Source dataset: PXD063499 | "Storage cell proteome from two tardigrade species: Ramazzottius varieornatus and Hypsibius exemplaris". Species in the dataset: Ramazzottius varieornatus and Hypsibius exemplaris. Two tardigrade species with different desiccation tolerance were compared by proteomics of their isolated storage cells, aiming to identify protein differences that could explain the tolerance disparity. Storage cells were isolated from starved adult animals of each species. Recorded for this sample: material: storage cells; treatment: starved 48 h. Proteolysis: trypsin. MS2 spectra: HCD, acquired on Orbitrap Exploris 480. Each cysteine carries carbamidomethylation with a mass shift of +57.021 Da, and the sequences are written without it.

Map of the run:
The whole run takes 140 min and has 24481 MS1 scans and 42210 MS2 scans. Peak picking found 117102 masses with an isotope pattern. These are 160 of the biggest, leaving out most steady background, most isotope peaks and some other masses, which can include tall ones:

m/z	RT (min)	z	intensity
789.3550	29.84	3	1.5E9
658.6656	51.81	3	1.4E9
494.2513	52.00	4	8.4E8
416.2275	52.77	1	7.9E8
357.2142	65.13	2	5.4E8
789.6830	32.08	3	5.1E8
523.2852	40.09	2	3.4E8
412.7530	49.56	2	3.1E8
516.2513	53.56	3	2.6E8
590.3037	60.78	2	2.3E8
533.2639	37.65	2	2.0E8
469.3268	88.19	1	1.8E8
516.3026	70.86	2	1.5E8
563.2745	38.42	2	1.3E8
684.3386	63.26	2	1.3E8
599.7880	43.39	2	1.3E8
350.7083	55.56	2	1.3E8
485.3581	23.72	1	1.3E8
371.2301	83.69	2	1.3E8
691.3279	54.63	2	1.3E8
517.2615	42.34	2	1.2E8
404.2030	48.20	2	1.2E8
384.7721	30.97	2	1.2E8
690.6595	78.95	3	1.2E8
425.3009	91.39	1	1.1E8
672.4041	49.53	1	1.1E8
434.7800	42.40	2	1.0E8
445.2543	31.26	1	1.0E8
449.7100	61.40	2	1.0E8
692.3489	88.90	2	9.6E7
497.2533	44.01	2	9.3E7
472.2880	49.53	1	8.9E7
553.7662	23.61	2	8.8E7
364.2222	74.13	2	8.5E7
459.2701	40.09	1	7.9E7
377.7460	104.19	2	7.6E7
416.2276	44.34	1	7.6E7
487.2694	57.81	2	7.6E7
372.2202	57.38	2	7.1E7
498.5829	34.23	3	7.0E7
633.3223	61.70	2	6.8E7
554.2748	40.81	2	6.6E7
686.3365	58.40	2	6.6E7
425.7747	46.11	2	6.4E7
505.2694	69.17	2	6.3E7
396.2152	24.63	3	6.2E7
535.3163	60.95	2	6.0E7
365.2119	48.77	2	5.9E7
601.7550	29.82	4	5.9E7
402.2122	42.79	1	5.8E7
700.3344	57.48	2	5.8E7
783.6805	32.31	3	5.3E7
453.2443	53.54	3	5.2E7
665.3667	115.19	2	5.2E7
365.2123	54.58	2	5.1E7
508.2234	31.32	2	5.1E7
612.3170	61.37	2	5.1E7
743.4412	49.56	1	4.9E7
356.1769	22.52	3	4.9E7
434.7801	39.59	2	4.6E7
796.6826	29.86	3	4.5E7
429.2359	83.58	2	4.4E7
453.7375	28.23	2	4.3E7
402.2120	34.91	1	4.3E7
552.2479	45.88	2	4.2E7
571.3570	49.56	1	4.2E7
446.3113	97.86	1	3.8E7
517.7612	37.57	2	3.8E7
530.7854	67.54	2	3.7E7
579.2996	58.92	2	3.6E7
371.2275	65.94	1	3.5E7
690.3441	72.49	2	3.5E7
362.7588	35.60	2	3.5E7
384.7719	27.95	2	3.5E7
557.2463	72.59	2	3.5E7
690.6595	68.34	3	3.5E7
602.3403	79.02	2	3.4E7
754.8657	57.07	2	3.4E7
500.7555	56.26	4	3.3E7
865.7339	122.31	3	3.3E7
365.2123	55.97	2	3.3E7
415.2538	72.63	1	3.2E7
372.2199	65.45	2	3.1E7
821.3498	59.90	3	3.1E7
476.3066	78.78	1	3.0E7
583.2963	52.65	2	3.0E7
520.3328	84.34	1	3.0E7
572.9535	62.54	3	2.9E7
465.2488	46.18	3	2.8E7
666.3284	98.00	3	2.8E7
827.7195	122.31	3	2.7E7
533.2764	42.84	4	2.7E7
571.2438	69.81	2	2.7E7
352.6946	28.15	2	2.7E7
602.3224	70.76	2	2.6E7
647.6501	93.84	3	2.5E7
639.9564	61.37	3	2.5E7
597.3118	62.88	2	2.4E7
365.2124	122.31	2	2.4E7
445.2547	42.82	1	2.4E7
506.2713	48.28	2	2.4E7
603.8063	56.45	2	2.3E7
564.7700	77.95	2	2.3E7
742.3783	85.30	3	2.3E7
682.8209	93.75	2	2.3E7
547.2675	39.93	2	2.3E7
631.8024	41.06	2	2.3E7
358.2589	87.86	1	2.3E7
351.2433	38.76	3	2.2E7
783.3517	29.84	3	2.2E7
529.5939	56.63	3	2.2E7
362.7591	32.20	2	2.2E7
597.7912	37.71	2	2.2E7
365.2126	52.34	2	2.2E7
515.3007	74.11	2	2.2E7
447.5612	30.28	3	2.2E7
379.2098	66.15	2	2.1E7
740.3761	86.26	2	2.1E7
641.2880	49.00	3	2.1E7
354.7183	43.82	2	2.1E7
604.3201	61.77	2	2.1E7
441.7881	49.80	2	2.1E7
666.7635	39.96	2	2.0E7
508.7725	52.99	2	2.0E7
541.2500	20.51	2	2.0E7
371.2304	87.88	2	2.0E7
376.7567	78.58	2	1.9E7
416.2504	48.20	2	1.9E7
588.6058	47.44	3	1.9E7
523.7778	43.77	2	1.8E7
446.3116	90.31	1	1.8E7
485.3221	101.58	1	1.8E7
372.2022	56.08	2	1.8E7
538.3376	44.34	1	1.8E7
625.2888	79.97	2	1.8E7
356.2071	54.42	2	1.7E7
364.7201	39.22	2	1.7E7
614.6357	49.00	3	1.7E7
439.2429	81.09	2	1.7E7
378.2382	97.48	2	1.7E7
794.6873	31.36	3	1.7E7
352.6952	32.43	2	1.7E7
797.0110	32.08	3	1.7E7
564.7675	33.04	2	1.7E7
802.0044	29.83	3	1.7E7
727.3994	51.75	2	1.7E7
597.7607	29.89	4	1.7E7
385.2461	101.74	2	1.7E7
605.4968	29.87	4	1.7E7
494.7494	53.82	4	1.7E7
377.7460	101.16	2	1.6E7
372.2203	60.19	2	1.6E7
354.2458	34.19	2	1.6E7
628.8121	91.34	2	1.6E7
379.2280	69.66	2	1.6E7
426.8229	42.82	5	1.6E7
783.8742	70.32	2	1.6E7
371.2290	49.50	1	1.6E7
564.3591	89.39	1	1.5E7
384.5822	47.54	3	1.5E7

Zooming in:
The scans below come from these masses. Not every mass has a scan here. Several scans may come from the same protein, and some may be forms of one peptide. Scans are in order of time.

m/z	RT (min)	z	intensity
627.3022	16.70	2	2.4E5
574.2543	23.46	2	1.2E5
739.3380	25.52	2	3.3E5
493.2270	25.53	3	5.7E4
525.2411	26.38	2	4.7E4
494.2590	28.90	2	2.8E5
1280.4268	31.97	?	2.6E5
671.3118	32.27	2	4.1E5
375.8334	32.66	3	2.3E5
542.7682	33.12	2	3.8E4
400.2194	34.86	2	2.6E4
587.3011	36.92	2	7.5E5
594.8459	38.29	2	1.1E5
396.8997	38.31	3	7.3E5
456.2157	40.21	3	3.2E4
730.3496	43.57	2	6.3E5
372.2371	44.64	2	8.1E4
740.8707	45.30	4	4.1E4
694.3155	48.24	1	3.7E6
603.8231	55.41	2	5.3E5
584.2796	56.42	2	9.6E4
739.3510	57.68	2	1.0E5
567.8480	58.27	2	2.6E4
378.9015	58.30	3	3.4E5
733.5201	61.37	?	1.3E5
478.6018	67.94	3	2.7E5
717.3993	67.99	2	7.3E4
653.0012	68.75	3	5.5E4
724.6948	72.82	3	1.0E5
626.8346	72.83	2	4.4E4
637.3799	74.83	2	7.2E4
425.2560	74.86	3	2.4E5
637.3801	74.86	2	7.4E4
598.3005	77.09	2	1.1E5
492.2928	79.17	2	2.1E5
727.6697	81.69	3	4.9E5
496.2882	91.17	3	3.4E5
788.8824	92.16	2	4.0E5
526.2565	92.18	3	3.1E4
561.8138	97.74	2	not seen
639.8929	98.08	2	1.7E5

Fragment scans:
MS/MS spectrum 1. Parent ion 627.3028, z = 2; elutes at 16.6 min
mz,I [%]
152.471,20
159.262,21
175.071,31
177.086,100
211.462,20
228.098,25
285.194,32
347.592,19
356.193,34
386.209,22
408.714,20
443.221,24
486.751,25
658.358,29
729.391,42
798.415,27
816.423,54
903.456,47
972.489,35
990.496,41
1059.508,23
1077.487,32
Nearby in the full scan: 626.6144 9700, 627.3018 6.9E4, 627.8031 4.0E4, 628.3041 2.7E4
Identified fragments:
mz,ion
177.09,y2
285.19,b3
658.36,b8
729.39,b9
816.42,b10
408.71,b10^2
903.46,b11
990.50,b12
356.19,b9-H2O^2
798.42,b10-H2O
443.22,b11-H2O^2
972.49,b12-H2O
486.75,b12-H2O^2
1059.51,b13-H2O
175.07,internal-SS
Best hit: KGVSAAGSASSSSSA
Confidence in the match: 0.99

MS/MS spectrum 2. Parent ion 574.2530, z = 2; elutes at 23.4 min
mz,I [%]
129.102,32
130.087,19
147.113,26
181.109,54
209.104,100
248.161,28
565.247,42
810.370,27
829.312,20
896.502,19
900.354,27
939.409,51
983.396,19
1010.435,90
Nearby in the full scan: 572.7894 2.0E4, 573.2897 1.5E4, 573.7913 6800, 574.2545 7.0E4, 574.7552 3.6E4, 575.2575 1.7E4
Identified fragments:
mz,ion
147.11,y1
248.16,y2
810.37,y7
939.41,y8
1010.44,y9
209.10,b2
829.31,b7
900.35,b8
129.10,y1-H2O
130.09,y1-NH3
983.40,b9-H2O
181.11,a2
565.25,precursor-H2O^2
Best hit: HAEDTW[Dioxidation]GATK
Confidence in the match: 0.85

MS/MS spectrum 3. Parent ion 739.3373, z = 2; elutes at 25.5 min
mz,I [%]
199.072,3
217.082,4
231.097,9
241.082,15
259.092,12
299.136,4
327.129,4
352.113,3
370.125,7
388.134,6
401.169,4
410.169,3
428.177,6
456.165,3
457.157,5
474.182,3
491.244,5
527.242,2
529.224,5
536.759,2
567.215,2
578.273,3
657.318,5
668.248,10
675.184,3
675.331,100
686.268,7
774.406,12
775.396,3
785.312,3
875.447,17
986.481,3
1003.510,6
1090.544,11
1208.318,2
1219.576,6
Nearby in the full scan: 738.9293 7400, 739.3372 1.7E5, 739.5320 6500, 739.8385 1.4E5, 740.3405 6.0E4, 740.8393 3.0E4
Identified fragments:
mz,ion
491.24,y4
578.27,y5
675.33,y6
774.41,y7
875.45,y8
1003.51,y9
1090.54,y10
1219.58,y11
259.09,b2
388.13,b3
657.32,y6-H2O
986.48,y9-NH3
536.76,y10-H2O^2
241.08,b2-H2O
370.13,b3-H2O
457.16,b4-H2O
686.27,b6-H2O
231.10,a2
199.07,internal-ES-H2O
217.08,internal-ES
401.17,internal-PSSE
474.18,internal-EESQ
529.22,internal-PSSEQ
Best hit: EEESQTVPSSEQK
Confidence in the match: 0.99

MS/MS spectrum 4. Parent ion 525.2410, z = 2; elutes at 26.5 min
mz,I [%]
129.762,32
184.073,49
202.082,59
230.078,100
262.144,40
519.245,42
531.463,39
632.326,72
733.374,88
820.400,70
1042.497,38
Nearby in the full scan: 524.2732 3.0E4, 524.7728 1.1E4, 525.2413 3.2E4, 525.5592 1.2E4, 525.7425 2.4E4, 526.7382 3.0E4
Identified fragments:
mz,ion
262.14,y2
519.25,y5
632.33,y6
733.37,y7
820.40,y8
230.08,b2
202.08,a2
Best hit: NDSTLDAADK
Confidence in the match: 0.99

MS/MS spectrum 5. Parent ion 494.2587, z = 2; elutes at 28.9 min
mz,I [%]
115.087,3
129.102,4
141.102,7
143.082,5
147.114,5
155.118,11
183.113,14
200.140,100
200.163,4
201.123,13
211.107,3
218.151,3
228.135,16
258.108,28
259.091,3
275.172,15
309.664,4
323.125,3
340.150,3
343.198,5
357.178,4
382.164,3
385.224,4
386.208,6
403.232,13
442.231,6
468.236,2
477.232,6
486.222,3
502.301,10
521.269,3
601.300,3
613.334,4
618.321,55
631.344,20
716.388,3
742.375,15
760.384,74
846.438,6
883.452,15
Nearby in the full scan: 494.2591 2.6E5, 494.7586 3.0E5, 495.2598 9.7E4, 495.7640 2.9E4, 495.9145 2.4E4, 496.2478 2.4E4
Identified fragments:
mz,ion
147.11,y1
218.15,y2
275.17,y3
403.23,y4
502.30,y5
631.34,y6
760.38,y7
228.14,b2
357.18,b3
486.22,b4
129.10,y1-H2O
201.12,y2-NH3
385.22,y4-H2O
386.21,y4-NH3
613.33,y6-H2O
742.38,y7-H2O
211.11,b2-NH3
340.15,b3-NH3
200.14,a2
Best hit: NIEEVQGAK
Confidence in the match: 0.99

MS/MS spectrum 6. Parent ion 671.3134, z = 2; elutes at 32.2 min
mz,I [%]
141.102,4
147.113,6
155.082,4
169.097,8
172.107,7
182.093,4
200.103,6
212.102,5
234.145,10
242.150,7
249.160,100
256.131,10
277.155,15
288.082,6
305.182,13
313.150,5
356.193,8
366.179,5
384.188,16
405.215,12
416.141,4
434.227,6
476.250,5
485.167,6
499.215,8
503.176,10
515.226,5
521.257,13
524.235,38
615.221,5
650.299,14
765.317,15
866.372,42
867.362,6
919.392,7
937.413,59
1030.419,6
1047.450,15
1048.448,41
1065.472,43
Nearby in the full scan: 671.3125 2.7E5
Identified fragments:
mz,ion
147.11,y1
234.15,y2
305.18,y3
434.23,y4
521.26,y5
650.30,y6
866.37,y8
937.41,y9
1065.47,y10
277.16,b2
405.22,b3
476.25,b4
919.39,y9-H2O
1047.45,y10-H2O
1048.45,y10-NH3
524.24,y10-H2O^2
249.16,a2
172.11,internal-QA-CO
200.10,internal-QA
242.15,internal-IQ
Best hit: YIQATDESEASK
Confidence in the match: 0.99

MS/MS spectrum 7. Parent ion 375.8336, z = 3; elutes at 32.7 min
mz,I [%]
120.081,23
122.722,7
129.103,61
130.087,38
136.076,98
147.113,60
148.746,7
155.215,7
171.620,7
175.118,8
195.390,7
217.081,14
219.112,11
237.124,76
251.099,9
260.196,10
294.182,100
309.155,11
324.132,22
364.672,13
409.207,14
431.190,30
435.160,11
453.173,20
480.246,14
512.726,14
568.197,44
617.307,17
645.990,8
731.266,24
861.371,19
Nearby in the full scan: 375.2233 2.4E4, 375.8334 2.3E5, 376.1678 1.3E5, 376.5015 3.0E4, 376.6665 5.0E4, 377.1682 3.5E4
Identified fragments:
mz,ion
147.11,y1
294.18,y2
409.21,y3
480.25,y4
617.31,y5
309.16,y5^2
861.37,y7
431.19,y7^2
512.73,y8^2
129.10,y1-H2O
130.09,y1-NH3
364.67,y6-H2O^2
237.12,a2
324.13,internal-HAD
453.17,internal-DEHA
120.08,F immonium
136.08,Y immonium
Best hit: TYDEHADFK
Confidence in the match: 0.99

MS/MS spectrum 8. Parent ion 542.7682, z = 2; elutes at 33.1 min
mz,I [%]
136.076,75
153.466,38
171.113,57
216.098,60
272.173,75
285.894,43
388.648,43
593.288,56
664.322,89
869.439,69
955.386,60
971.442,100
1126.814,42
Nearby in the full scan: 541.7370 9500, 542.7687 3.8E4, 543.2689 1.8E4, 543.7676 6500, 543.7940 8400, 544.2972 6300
Identified fragments:
mz,ion
664.32,y6
971.44,y9
171.11,b2
593.29,b6
136.08,Y immonium
Best hit: LGSYATSETR
Confidence in the match: 0.90

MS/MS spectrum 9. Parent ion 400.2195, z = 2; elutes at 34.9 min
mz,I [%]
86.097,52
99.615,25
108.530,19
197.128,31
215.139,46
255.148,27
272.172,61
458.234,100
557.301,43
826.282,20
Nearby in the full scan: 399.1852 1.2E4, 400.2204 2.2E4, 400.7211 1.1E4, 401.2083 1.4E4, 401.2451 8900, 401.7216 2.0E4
Identified fragments:
mz,ion
272.17,y2
458.23,y4
557.30,y5
255.15,y2-NH3
215.14,a2
86.10,L/I immonium
Best hit: ELVGEPR
Confidence in the match: 0.80

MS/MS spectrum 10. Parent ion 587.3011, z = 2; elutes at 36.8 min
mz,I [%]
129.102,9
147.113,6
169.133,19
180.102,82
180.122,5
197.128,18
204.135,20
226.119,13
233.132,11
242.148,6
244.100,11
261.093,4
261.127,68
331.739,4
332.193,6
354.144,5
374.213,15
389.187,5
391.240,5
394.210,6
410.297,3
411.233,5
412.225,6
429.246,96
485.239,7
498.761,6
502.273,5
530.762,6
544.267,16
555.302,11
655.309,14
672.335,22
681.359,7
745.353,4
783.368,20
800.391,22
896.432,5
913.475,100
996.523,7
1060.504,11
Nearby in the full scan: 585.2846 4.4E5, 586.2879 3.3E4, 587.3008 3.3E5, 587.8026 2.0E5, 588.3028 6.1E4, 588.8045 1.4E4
Identified fragments:
mz,ion
147.11,y1
204.14,y2
332.19,y3
429.25,y4
544.27,y5
672.34,y6
800.39,y7
913.48,y8
1060.50,y9
530.76,y9^2
261.13,b2
374.21,b3
502.27,b4
745.35,b6
129.10,y1-H2O
411.23,y4-H2O
412.23,y4-NH3
655.31,y6-NH3
783.37,y7-NH3
498.76,y9-CH4SO^2
197.13,b2-CH4SO
485.24,b4-NH3
681.36,b6-CH4SO
233.13,a2
555.30,precursor-CH4SO^2
226.12,internal-PQ
242.15,internal-LQ
389.19,internal-M[Oxidation]LQ
Best hit: IM[Oxidation]LQQDPQGK
Confidence in the match: 0.99

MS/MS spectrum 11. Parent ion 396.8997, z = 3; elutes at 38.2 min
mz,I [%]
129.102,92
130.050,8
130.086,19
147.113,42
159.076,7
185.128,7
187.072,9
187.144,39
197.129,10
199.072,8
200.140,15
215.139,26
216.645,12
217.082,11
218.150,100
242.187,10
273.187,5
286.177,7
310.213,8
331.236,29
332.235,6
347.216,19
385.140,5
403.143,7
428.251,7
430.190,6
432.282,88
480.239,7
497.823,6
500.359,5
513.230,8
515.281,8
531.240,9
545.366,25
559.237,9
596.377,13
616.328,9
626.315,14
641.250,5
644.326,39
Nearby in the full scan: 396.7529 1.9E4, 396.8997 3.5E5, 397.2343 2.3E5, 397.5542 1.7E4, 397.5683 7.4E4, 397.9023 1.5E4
Identified fragments:
mz,ion
147.11,y1
218.15,y2
331.24,y3
432.28,y4
216.65,y4^2
545.37,y5
273.19,y5^2
242.19,b2
428.25,b4
515.28,b5
644.33,b6
129.10,y1-H2O
130.09,y1-NH3
200.14,y2-H2O
626.32,b6-H2O
616.33,a6
159.08,internal-GE-CO
185.13,internal-IA
187.07,internal-GE
187.14,internal-IT-CO
197.13,internal-IT-H2O
199.07,internal-ES-H2O
215.14,internal-IT
217.08,internal-ES
286.18,internal-TIA
403.14,internal-GESE
Best hit: LKGESEITIAK
Confidence in the match: 0.99

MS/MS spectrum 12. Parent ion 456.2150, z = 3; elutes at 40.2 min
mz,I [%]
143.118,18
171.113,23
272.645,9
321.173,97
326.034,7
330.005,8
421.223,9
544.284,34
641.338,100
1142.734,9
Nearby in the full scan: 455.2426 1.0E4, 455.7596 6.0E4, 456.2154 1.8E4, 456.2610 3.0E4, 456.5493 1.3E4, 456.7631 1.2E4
Identified fragments:
mz,ion
544.28,y4
272.65,y4^2
641.34,y5
321.17,y5^2
Best hit: DVDSAHTPYSFK
Confidence in the match: 0.60

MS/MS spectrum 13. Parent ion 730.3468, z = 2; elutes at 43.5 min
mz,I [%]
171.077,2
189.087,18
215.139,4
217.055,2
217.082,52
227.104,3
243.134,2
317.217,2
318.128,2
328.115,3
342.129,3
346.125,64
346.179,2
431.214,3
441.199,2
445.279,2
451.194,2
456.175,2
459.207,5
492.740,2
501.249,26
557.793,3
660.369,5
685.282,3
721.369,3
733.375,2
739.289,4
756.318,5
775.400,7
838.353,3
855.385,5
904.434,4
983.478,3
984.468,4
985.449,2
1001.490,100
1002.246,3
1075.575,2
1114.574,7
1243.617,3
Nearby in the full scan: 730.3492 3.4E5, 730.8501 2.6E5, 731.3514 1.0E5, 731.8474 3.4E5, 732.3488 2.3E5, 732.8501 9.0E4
Identified fragments:
mz,ion
317.22,y3
445.28,y4
660.37,y6
775.40,y7
904.43,y8
1001.49,y9
501.25,y9^2
1114.57,y10
557.79,y10^2
1243.62,y11
217.08,b2
346.13,b3
459.21,b4
983.48,y9-H2O
984.47,y9-NH3
492.74,y9-NH3^2
328.12,b3-H2O
441.20,b4-H2O
189.09,a2
318.13,a3
431.21,a4
215.14,internal-EL-CO
227.10,internal-PE
243.13,internal-EL
342.13,internal-PED
456.18,internal-PEDN
685.28,internal-PEDNTQ
Best hit: SEELPEDNTQAVK
Confidence in the match: 0.99

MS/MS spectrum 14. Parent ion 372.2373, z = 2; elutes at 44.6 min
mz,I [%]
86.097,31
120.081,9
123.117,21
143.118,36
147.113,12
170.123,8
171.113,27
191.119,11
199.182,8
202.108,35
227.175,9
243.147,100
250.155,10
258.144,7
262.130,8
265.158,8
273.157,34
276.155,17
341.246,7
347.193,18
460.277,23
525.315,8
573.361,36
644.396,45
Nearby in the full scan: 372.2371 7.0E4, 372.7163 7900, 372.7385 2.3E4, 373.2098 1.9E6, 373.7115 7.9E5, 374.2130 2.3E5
Identified fragments:
mz,ion
147.11,y1
276.16,y2
347.19,y3
460.28,y4
573.36,y5
644.40,y6
171.11,b2
258.14,y2-H2O
143.12,a2
199.18,internal-LL-CO
227.18,internal-LL
86.10,L/I immonium
Best hit: VALLAEK
Confidence in the match: 0.98

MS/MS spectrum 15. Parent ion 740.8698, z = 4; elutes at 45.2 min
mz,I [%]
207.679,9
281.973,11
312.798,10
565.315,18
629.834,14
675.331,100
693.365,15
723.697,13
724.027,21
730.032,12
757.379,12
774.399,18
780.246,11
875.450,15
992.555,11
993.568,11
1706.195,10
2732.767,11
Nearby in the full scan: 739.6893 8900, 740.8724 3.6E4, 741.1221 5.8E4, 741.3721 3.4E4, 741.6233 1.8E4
Relative to scan 3, the neutral mass is about 1482.79 Da heavier. The peaks in common include scan 3's y6, y7 and y8.
Identified fragments:
mz,ion
675.33,y6
774.40,y7
875.45,y8
693.37,b6
992.56,b9
565.32,b10^2
629.83,b11^2
757.38,y7-NH3
Best hit: RPLPDNVTVHEPKEEESQTVPSSEQK
Confidence in the match: 0.90

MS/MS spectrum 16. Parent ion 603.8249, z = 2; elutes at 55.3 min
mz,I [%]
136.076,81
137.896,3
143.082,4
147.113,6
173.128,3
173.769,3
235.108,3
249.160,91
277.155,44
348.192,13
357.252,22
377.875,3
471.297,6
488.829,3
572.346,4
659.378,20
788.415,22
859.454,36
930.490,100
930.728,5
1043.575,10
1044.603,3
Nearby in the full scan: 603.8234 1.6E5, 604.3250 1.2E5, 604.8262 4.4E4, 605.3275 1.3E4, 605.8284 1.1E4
Identified fragments:
mz,ion
147.11,y1
357.25,y3
471.30,y4
572.35,y5
659.38,y6
788.42,y7
859.45,y8
930.49,y9
1043.58,y10
277.16,b2
348.19,b3
249.16,a2
143.08,internal-AA
136.08,Y immonium
Best hit: YLAAESTNPLK
Confidence in the match: 0.99

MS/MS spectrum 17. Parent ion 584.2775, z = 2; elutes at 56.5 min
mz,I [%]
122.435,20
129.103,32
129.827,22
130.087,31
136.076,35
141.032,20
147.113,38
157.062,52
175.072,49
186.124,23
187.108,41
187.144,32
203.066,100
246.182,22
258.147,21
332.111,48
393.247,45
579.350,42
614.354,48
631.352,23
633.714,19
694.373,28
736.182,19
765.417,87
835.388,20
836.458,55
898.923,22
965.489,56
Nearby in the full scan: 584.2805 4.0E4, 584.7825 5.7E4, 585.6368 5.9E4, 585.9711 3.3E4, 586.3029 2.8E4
Identified fragments:
mz,ion
147.11,y1
246.18,y2
393.25,y3
579.35,y5
694.37,y6
765.42,y7
836.46,y8
965.49,y9
203.07,b2
332.11,b3
129.10,y1-H2O
130.09,y1-NH3
175.07,a2
187.11,internal-SV
Best hit: SDEAADSVFVK
Confidence in the match: 0.90

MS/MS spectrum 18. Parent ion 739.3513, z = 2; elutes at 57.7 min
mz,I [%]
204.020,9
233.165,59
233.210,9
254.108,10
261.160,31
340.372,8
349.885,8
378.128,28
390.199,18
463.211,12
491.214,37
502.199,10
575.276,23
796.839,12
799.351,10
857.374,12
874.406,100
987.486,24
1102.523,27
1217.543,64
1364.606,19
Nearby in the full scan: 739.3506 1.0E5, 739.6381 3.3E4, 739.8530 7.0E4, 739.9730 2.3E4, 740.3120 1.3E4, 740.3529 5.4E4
Identified fragments:
mz,ion
390.20,y4
575.28,y6
874.41,y9
987.49,y10
1102.52,y11
1217.54,y12
1364.61,y13
261.16,b2
491.21,b4
857.37,y9-NH3
233.17,a2
378.13,internal-FDD
Best hit: IFDDIGNQGQGGEK
Confidence in the match: 0.99

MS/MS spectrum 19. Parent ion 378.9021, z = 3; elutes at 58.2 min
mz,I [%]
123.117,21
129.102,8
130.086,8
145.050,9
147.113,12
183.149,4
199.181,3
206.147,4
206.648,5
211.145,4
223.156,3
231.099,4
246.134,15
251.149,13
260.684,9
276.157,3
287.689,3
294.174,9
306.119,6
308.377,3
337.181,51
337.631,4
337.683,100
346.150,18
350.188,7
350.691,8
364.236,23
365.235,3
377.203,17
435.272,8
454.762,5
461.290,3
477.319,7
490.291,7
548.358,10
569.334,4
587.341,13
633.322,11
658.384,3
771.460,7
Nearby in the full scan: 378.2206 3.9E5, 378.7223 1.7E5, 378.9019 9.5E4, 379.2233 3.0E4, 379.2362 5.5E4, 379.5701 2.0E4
Identified fragments:
mz,ion
147.11,y1
276.16,y2
377.20,y3
490.29,y4
587.34,y5
294.17,y5^2
658.38,y6
771.46,y7
454.76,y8^2
364.24,b3
477.32,b4
548.36,b5
129.10,y1-H2O
130.09,y1-NH3
569.33,y5-H2O
199.18,a2
435.27,internal-LHLA
Best hit: ILHLAPLTEK
Confidence in the match: 0.99

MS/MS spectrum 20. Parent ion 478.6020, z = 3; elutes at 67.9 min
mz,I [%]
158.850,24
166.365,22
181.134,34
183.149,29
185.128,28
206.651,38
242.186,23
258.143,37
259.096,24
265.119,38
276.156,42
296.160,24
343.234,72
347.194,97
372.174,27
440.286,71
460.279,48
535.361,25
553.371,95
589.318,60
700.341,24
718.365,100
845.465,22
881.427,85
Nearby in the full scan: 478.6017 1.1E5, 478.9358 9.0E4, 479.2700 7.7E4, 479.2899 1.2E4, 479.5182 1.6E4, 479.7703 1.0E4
Identified fragments:
mz,ion
276.16,y2
347.19,y3
460.28,y4
589.32,y5
718.37,y6
881.43,y7
242.19,b2
343.23,b3
440.29,b4
553.37,b5
845.47,b7
258.14,y2-H2O
700.34,y6-H2O
535.36,b5-H2O
185.13,internal-LA
372.17,internal-EEL
Best hit: KLTPIYEELAEK
Confidence in the match: 0.99

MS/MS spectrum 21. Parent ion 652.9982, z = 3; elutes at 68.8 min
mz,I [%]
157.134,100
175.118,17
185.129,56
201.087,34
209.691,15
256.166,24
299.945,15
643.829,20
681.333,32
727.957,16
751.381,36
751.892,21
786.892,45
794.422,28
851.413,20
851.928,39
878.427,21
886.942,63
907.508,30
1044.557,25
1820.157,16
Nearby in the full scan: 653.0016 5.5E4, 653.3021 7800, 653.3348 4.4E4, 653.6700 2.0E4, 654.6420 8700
Identified fragments:
mz,ion
175.12,y1
681.33,y5
794.42,y6
907.51,y7
1044.56,y8
643.83,y11^2
751.38,y13^2
786.89,y14^2
851.41,y15^2
886.94,y16^2
185.13,b2
256.17,b3
878.43,y16-NH3^2
157.13,a2
201.09,internal-AE
Best hit: ALAEATNGANHLLNQYTR
Confidence in the match: 0.90

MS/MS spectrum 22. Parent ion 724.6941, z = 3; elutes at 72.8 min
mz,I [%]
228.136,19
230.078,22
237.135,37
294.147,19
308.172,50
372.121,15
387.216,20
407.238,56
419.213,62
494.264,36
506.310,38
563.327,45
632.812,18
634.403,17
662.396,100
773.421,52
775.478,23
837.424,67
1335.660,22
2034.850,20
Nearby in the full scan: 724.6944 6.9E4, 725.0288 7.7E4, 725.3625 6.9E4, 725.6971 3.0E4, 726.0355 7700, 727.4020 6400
Identified fragments:
mz,ion
294.15,y2
494.26,y4
837.42,y7
419.21,y7^2
237.14,b2
308.17,b3
407.24,b4
506.31,b5
563.33,b6
662.40,b7
775.48,b8
1335.66,b13
773.42,y7-CH4SO
387.22,y7-CH4SO^2
634.40,a7
228.14,internal-LN
230.08,internal-ND
Best hit: VHAVVGVLNDDTDPM[Oxidation]VSLM[Oxidation]K
Confidence in the match: 0.99

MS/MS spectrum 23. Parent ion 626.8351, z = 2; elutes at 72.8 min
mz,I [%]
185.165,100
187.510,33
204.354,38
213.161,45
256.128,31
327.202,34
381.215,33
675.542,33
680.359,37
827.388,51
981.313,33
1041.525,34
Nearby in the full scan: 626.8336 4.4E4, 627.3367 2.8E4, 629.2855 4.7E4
Identified fragments:
mz,ion
381.22,y3
680.36,y6
827.39,y7
213.16,b2
327.20,b3
185.17,a2
Best hit: LVNVM[Oxidation]AEVFSK
Confidence in the match: 0.99

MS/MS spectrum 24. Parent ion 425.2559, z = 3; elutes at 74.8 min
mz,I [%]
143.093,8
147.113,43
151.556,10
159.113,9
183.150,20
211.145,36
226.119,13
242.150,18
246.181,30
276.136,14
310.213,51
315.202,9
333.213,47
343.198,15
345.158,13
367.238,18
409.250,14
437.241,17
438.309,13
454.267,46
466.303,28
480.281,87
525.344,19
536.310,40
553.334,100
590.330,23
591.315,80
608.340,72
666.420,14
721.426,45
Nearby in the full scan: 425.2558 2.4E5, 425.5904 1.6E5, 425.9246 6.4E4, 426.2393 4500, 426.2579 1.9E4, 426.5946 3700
Identified fragments:
mz,ion
147.11,y1
246.18,y2
333.21,y3
480.28,y4
608.34,y5
721.43,y6
454.27,b4
553.33,b5
666.42,b6
315.20,y3-H2O
590.33,y5-H2O
591.32,y5-NH3
226.12,b2-H2O
437.24,b4-NH3
536.31,b5-NH3
183.15,internal-PL-CO
211.15,internal-PL
242.15,internal-IQ
276.14,internal-QF
310.21,internal-PLV
438.31,internal-KPLV
Best hit: DKPLVIQFSVK
Confidence in the match: 0.99

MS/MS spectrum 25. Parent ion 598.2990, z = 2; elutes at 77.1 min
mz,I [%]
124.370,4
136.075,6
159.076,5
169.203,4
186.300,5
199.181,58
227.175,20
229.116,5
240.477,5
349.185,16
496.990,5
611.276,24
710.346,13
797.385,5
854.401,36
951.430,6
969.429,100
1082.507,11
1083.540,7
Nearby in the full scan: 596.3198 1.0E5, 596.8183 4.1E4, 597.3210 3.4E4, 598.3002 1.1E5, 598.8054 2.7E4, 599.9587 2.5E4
Identified fragments:
mz,ion
349.19,y3
611.28,y5
710.35,y6
797.39,y7
854.40,y8
969.43,y9
1082.51,y10
227.18,b2
951.43,y9-H2O
199.18,a2
229.12,internal-LD
Best hit: LLDGSVFDSSR
Confidence in the match: 0.99

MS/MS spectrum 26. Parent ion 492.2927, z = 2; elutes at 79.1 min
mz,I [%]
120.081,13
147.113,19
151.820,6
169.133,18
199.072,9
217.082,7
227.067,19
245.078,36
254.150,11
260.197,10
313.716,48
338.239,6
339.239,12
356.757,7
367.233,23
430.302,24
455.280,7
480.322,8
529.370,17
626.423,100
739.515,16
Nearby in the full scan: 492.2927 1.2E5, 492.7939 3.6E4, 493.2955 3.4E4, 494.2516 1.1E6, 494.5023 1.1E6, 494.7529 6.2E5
Identified fragments:
mz,ion
147.11,y1
260.20,y2
430.30,y4
529.37,y5
626.42,y6
313.72,y6^2
739.52,y7
245.08,b2
227.07,b2-H2O
217.08,a2
254.15,internal-PVG
367.23,internal-LPVG
480.32,internal-PVGLI
Best hit: EDLPVGLIK
Confidence in the match: 0.99

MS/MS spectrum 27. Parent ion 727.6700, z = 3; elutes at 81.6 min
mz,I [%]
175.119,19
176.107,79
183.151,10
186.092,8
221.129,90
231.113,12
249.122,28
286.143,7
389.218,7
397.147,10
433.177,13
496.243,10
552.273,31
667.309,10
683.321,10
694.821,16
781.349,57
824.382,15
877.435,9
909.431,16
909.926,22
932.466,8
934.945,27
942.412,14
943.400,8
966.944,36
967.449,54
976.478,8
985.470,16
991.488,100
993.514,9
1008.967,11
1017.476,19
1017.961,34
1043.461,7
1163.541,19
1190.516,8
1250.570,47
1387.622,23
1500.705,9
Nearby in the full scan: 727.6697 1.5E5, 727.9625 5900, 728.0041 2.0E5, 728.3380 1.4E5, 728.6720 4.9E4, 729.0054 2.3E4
Identified fragments:
mz,ion
175.12,y1
389.22,y3
552.27,y4
667.31,y5
781.35,y6
991.49,y8
496.24,y8^2
1163.54,y10
1250.57,y11
1387.62,y12
1500.71,y13
824.38,y14^2
909.43,y16^2
966.94,y17^2
1017.48,y18^2
249.12,b2
1190.52,b11
877.44,y16-CH4SO^2
934.95,y17-CH4SO^2
985.47,y18-CH4SO^2
1008.97,y18-NH3^2
231.11,b2-H2O
221.13,a2
286.14,internal-DGI
397.15,internal-HSGD
433.18,internal-DGIM[Oxidation]
909.93,y16^2 iso1
967.45,y17^2 iso1
Best hit: FTDGIM[Oxidation]IHSGDPINDYVDR
Confidence in the match: 0.99

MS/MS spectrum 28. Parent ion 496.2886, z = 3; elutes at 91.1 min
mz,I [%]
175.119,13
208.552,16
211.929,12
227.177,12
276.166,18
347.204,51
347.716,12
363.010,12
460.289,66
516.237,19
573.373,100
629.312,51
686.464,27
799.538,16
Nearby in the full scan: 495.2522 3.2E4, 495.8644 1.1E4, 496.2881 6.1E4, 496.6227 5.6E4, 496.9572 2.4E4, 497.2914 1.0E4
Identified fragments:
mz,ion
175.12,y1
276.17,y2
347.20,y3
460.29,y4
573.37,y5
686.46,y6
799.54,y7
227.18,internal-II
629.31,internal-PTSTEI
Best hit: TAPTSTEIIILATR
Confidence in the match: 0.99

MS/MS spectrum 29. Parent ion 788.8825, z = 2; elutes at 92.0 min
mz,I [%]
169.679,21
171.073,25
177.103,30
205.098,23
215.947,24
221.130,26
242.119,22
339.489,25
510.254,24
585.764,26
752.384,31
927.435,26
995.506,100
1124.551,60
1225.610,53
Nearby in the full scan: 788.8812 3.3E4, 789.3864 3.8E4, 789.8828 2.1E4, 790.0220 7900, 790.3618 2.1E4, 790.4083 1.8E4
Identified fragments:
mz,ion
510.25,y4
752.38,y6
995.51,y9
1124.55,y10
1225.61,y11
205.10,b2
177.10,a2
Best hit: FGFTEGSVELYAEK
Confidence in the match: 0.90

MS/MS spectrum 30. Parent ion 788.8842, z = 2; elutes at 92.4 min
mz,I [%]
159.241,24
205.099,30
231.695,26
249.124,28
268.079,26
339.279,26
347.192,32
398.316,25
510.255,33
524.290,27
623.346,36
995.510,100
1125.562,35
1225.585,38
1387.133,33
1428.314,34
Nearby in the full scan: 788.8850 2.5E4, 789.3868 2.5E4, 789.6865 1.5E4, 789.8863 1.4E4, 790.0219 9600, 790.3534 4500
Same precursor as scan 29 and at about the same time. The peaks in common include that scan's b2, y4, y9 and y11.
Identified fragments:
mz,ion
347.19,y3
510.26,y4
623.35,y5
995.51,y9
1225.59,y11
205.10,b2
249.12,internal-FT
Best hit: FGFTEGSVELYAEK
Confidence in the match: 0.90

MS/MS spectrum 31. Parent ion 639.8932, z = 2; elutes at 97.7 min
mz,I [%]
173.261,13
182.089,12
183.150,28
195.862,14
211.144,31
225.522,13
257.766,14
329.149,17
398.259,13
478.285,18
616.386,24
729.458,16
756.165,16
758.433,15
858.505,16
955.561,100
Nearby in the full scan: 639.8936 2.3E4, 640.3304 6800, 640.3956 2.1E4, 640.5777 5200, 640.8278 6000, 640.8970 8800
Identified fragments:
mz,ion
616.39,y6
729.46,y7
858.51,y8
955.56,y9
478.29,y9^2
211.14,b2
183.15,a2
Best hit: LPIPEITIGVAR
Confidence in the match: 0.90

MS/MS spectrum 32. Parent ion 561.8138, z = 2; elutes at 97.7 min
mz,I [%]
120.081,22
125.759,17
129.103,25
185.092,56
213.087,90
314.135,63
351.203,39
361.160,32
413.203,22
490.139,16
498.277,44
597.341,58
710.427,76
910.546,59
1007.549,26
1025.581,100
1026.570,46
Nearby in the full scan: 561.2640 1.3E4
Identified fragments:
mz,ion
351.20,y3
498.28,y4
597.34,y5
710.43,y6
910.55,y8
1025.58,y9
213.09,b2
314.14,b3
413.20,b4
129.10,y1-H2O
1007.55,y9-H2O
185.09,a2
120.08,F immonium
Best hit: PDTVIVFGFK
Confidence in the match: 0.99

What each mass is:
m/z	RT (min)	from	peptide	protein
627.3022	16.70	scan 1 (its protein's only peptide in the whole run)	KGVSAAGSASSSSSA	Chitin-binding type-2 domain-containing protein (A0A1W0WRH7) (rests on one peptide)
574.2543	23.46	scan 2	HAEDTW[Dioxidation]GATK	Calreticulin (A0A1D1VNI9)
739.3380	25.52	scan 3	EEESQTVPSSEQK	40S ribosomal protein S3 (A0A1W0WZ95)
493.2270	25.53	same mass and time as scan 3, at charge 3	EEESQTVPSSEQK	40S ribosomal protein S3 (A0A1W0WZ95)
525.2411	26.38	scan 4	NDSTLDAADK	Kynurenine--oxoglutarate transaminase 3 (A0A1W0WKX6)
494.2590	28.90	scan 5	NIEEVQGAK	Ganglioside-induced differentiation-associated protein 1 (A0A1W0X0H5)
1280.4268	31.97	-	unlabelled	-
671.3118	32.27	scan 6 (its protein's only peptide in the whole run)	YIQATDESEASK	ADF-H domain-containing protein (A0A1D1UBV0) (rests on one peptide)
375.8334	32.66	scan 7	TYDEHADFK	Uncharacterized protein (A0A1W0W954)
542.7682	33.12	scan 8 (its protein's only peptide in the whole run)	LGSYATSETR	Cysteine-rich with EGF-like domain protein 2 (A0A1W0XA12) (rests on one peptide)
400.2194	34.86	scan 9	ELVGEPR (uncertain)	Uncharacterized protein (A0A1W0W954), if the peptide is right
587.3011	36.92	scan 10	IM[Oxidation]LQQDPQGK	40S ribosomal protein S3 (A0A1W0WZ95)
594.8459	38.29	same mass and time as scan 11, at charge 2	LKGESEITIAK	protein disulfide-isomerase (A0A1W0WVG1)
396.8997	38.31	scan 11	LKGESEITIAK	protein disulfide-isomerase (A0A1W0WVG1)
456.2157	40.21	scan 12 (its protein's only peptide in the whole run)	DVDSAHTPYSFK (uncertain)	Hairy/enhancer-of-split related with YRPW motif protein 1 (A0A1W0W915), if the peptide is right (rests on one peptide)
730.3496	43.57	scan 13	SEELPEDNTQAVK	protein disulfide-isomerase (A0A1W0WVG1)
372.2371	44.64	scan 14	VALLAEK	Pcd
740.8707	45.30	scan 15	RPLPDNVTVHEPKEEESQTVPSSEQK	40S ribosomal protein S3 (A0A1W0WZ95)
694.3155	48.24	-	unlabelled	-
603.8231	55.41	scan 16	YLAAESTNPLK	protein disulfide-isomerase (A0A1W0WVG1)
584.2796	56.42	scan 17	SDEAADSVFVK	Kynurenine--oxoglutarate transaminase 3 (A0A1W0WKX6)
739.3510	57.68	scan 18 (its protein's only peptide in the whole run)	IFDDIGNQGQGGEK	V-type proton ATPase subunit (A0A1W0W8B5) (rests on one peptide)
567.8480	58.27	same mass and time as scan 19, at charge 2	ILHLAPLTEK	Pcd
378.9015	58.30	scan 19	ILHLAPLTEK	Pcd
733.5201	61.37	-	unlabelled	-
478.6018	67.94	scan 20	KLTPIYEELAEK	protein disulfide-isomerase (A0A1W0WVG1)
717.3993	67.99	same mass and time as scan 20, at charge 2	KLTPIYEELAEK	protein disulfide-isomerase (A0A1W0WVG1)
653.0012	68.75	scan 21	ALAEATNGANHLLNQYTR	Kynurenine--oxoglutarate transaminase 3 (A0A1W0WKX6)
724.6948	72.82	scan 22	VHAVVGVLNDDTDPM[Oxidation]VSLM[Oxidation]K	26S protease regulatory subunit 4 (A0A1W0WGX4)
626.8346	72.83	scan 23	LVNVM[Oxidation]AEVFSK	Kynurenine--oxoglutarate transaminase 3 (A0A1W0WKX6)
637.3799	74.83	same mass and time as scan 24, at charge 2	DKPLVIQFSVK	Calreticulin (A0A1D1VNI9)
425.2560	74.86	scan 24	DKPLVIQFSVK	Calreticulin (A0A1D1VNI9)
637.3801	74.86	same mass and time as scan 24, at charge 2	DKPLVIQFSVK	Calreticulin (A0A1D1VNI9)
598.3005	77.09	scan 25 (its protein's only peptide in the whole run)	LLDGSVFDSSR	peptidylprolyl isomerase (A0A1D1V4I8) (rests on one peptide)
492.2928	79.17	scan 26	EDLPVGLIK	protein disulfide-isomerase (A0A1W0WVG1)
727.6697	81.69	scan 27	FTDGIM[Oxidation]IHSGDPINDYVDR	40S ribosomal protein S3 (A0A1W0WZ95)
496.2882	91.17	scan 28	TAPTSTEIIILATR	40S ribosomal protein S3 (A0A1W0WZ95)
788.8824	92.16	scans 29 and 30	FGFTEGSVELYAEK	40S ribosomal protein S3 (A0A1W0WZ95)
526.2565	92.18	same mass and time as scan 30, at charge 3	FGFTEGSVELYAEK	40S ribosomal protein S3 (A0A1W0WZ95)
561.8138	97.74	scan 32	PDTVIVFGFK	40S ribosomal protein S24 (A0A1W0WBD6)
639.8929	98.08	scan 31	LPIPEITIGVAR	Ganglioside-induced differentiation-associated protein 1 (A0A1W0X0H5)

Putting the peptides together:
- Scans 2 and 24: 2 peptides of Calreticulin (RvY_13628-1, A0A1D1VNI9, Ramazzottius varieornatus). These scans cover residues 88-98 and 346-355 of its 414 residues.
- Scans 3, 10, 15, 27, 28, 29 and 30: 6 peptides of 40S ribosomal protein S3 (BV898_05575, A0A1W0WZ95). These scans cover residues 43-56, 79-92, 154-172, 190-199 and 204-229 of its 252 residues.
- Scans 4, 17, 21 and 23: 4 peptides of Kynurenine--oxoglutarate transaminase 3 (BV898_10080, A0A1W0WKX6). These scans cover residues 109-126, 133-143, 417-427 and 463-472 of its 480 residues.
- Scans 5 and 31: 2 peptides of Ganglioside-induced differentiation-associated protein 1 (BV898_05003, A0A1W0X0H5). These scans cover residues 101-112 and 116-124 of its 265 residues.
- Scans 11, 13, 16, 20 and 26: 5 peptides of protein disulfide-isomerase (BV898_06823, A0A1W0WVG1). These scans cover residues 68-76, 300-312, 344-366 and 412-422 of its 442 residues.
- Scans 14 and 19: 2 peptides of Probable pterin-4-alpha-carbinolamine dehydratase (Pcd, P0C8L6). These scans cover residues 11-20 and 50-56 of its 103 residues.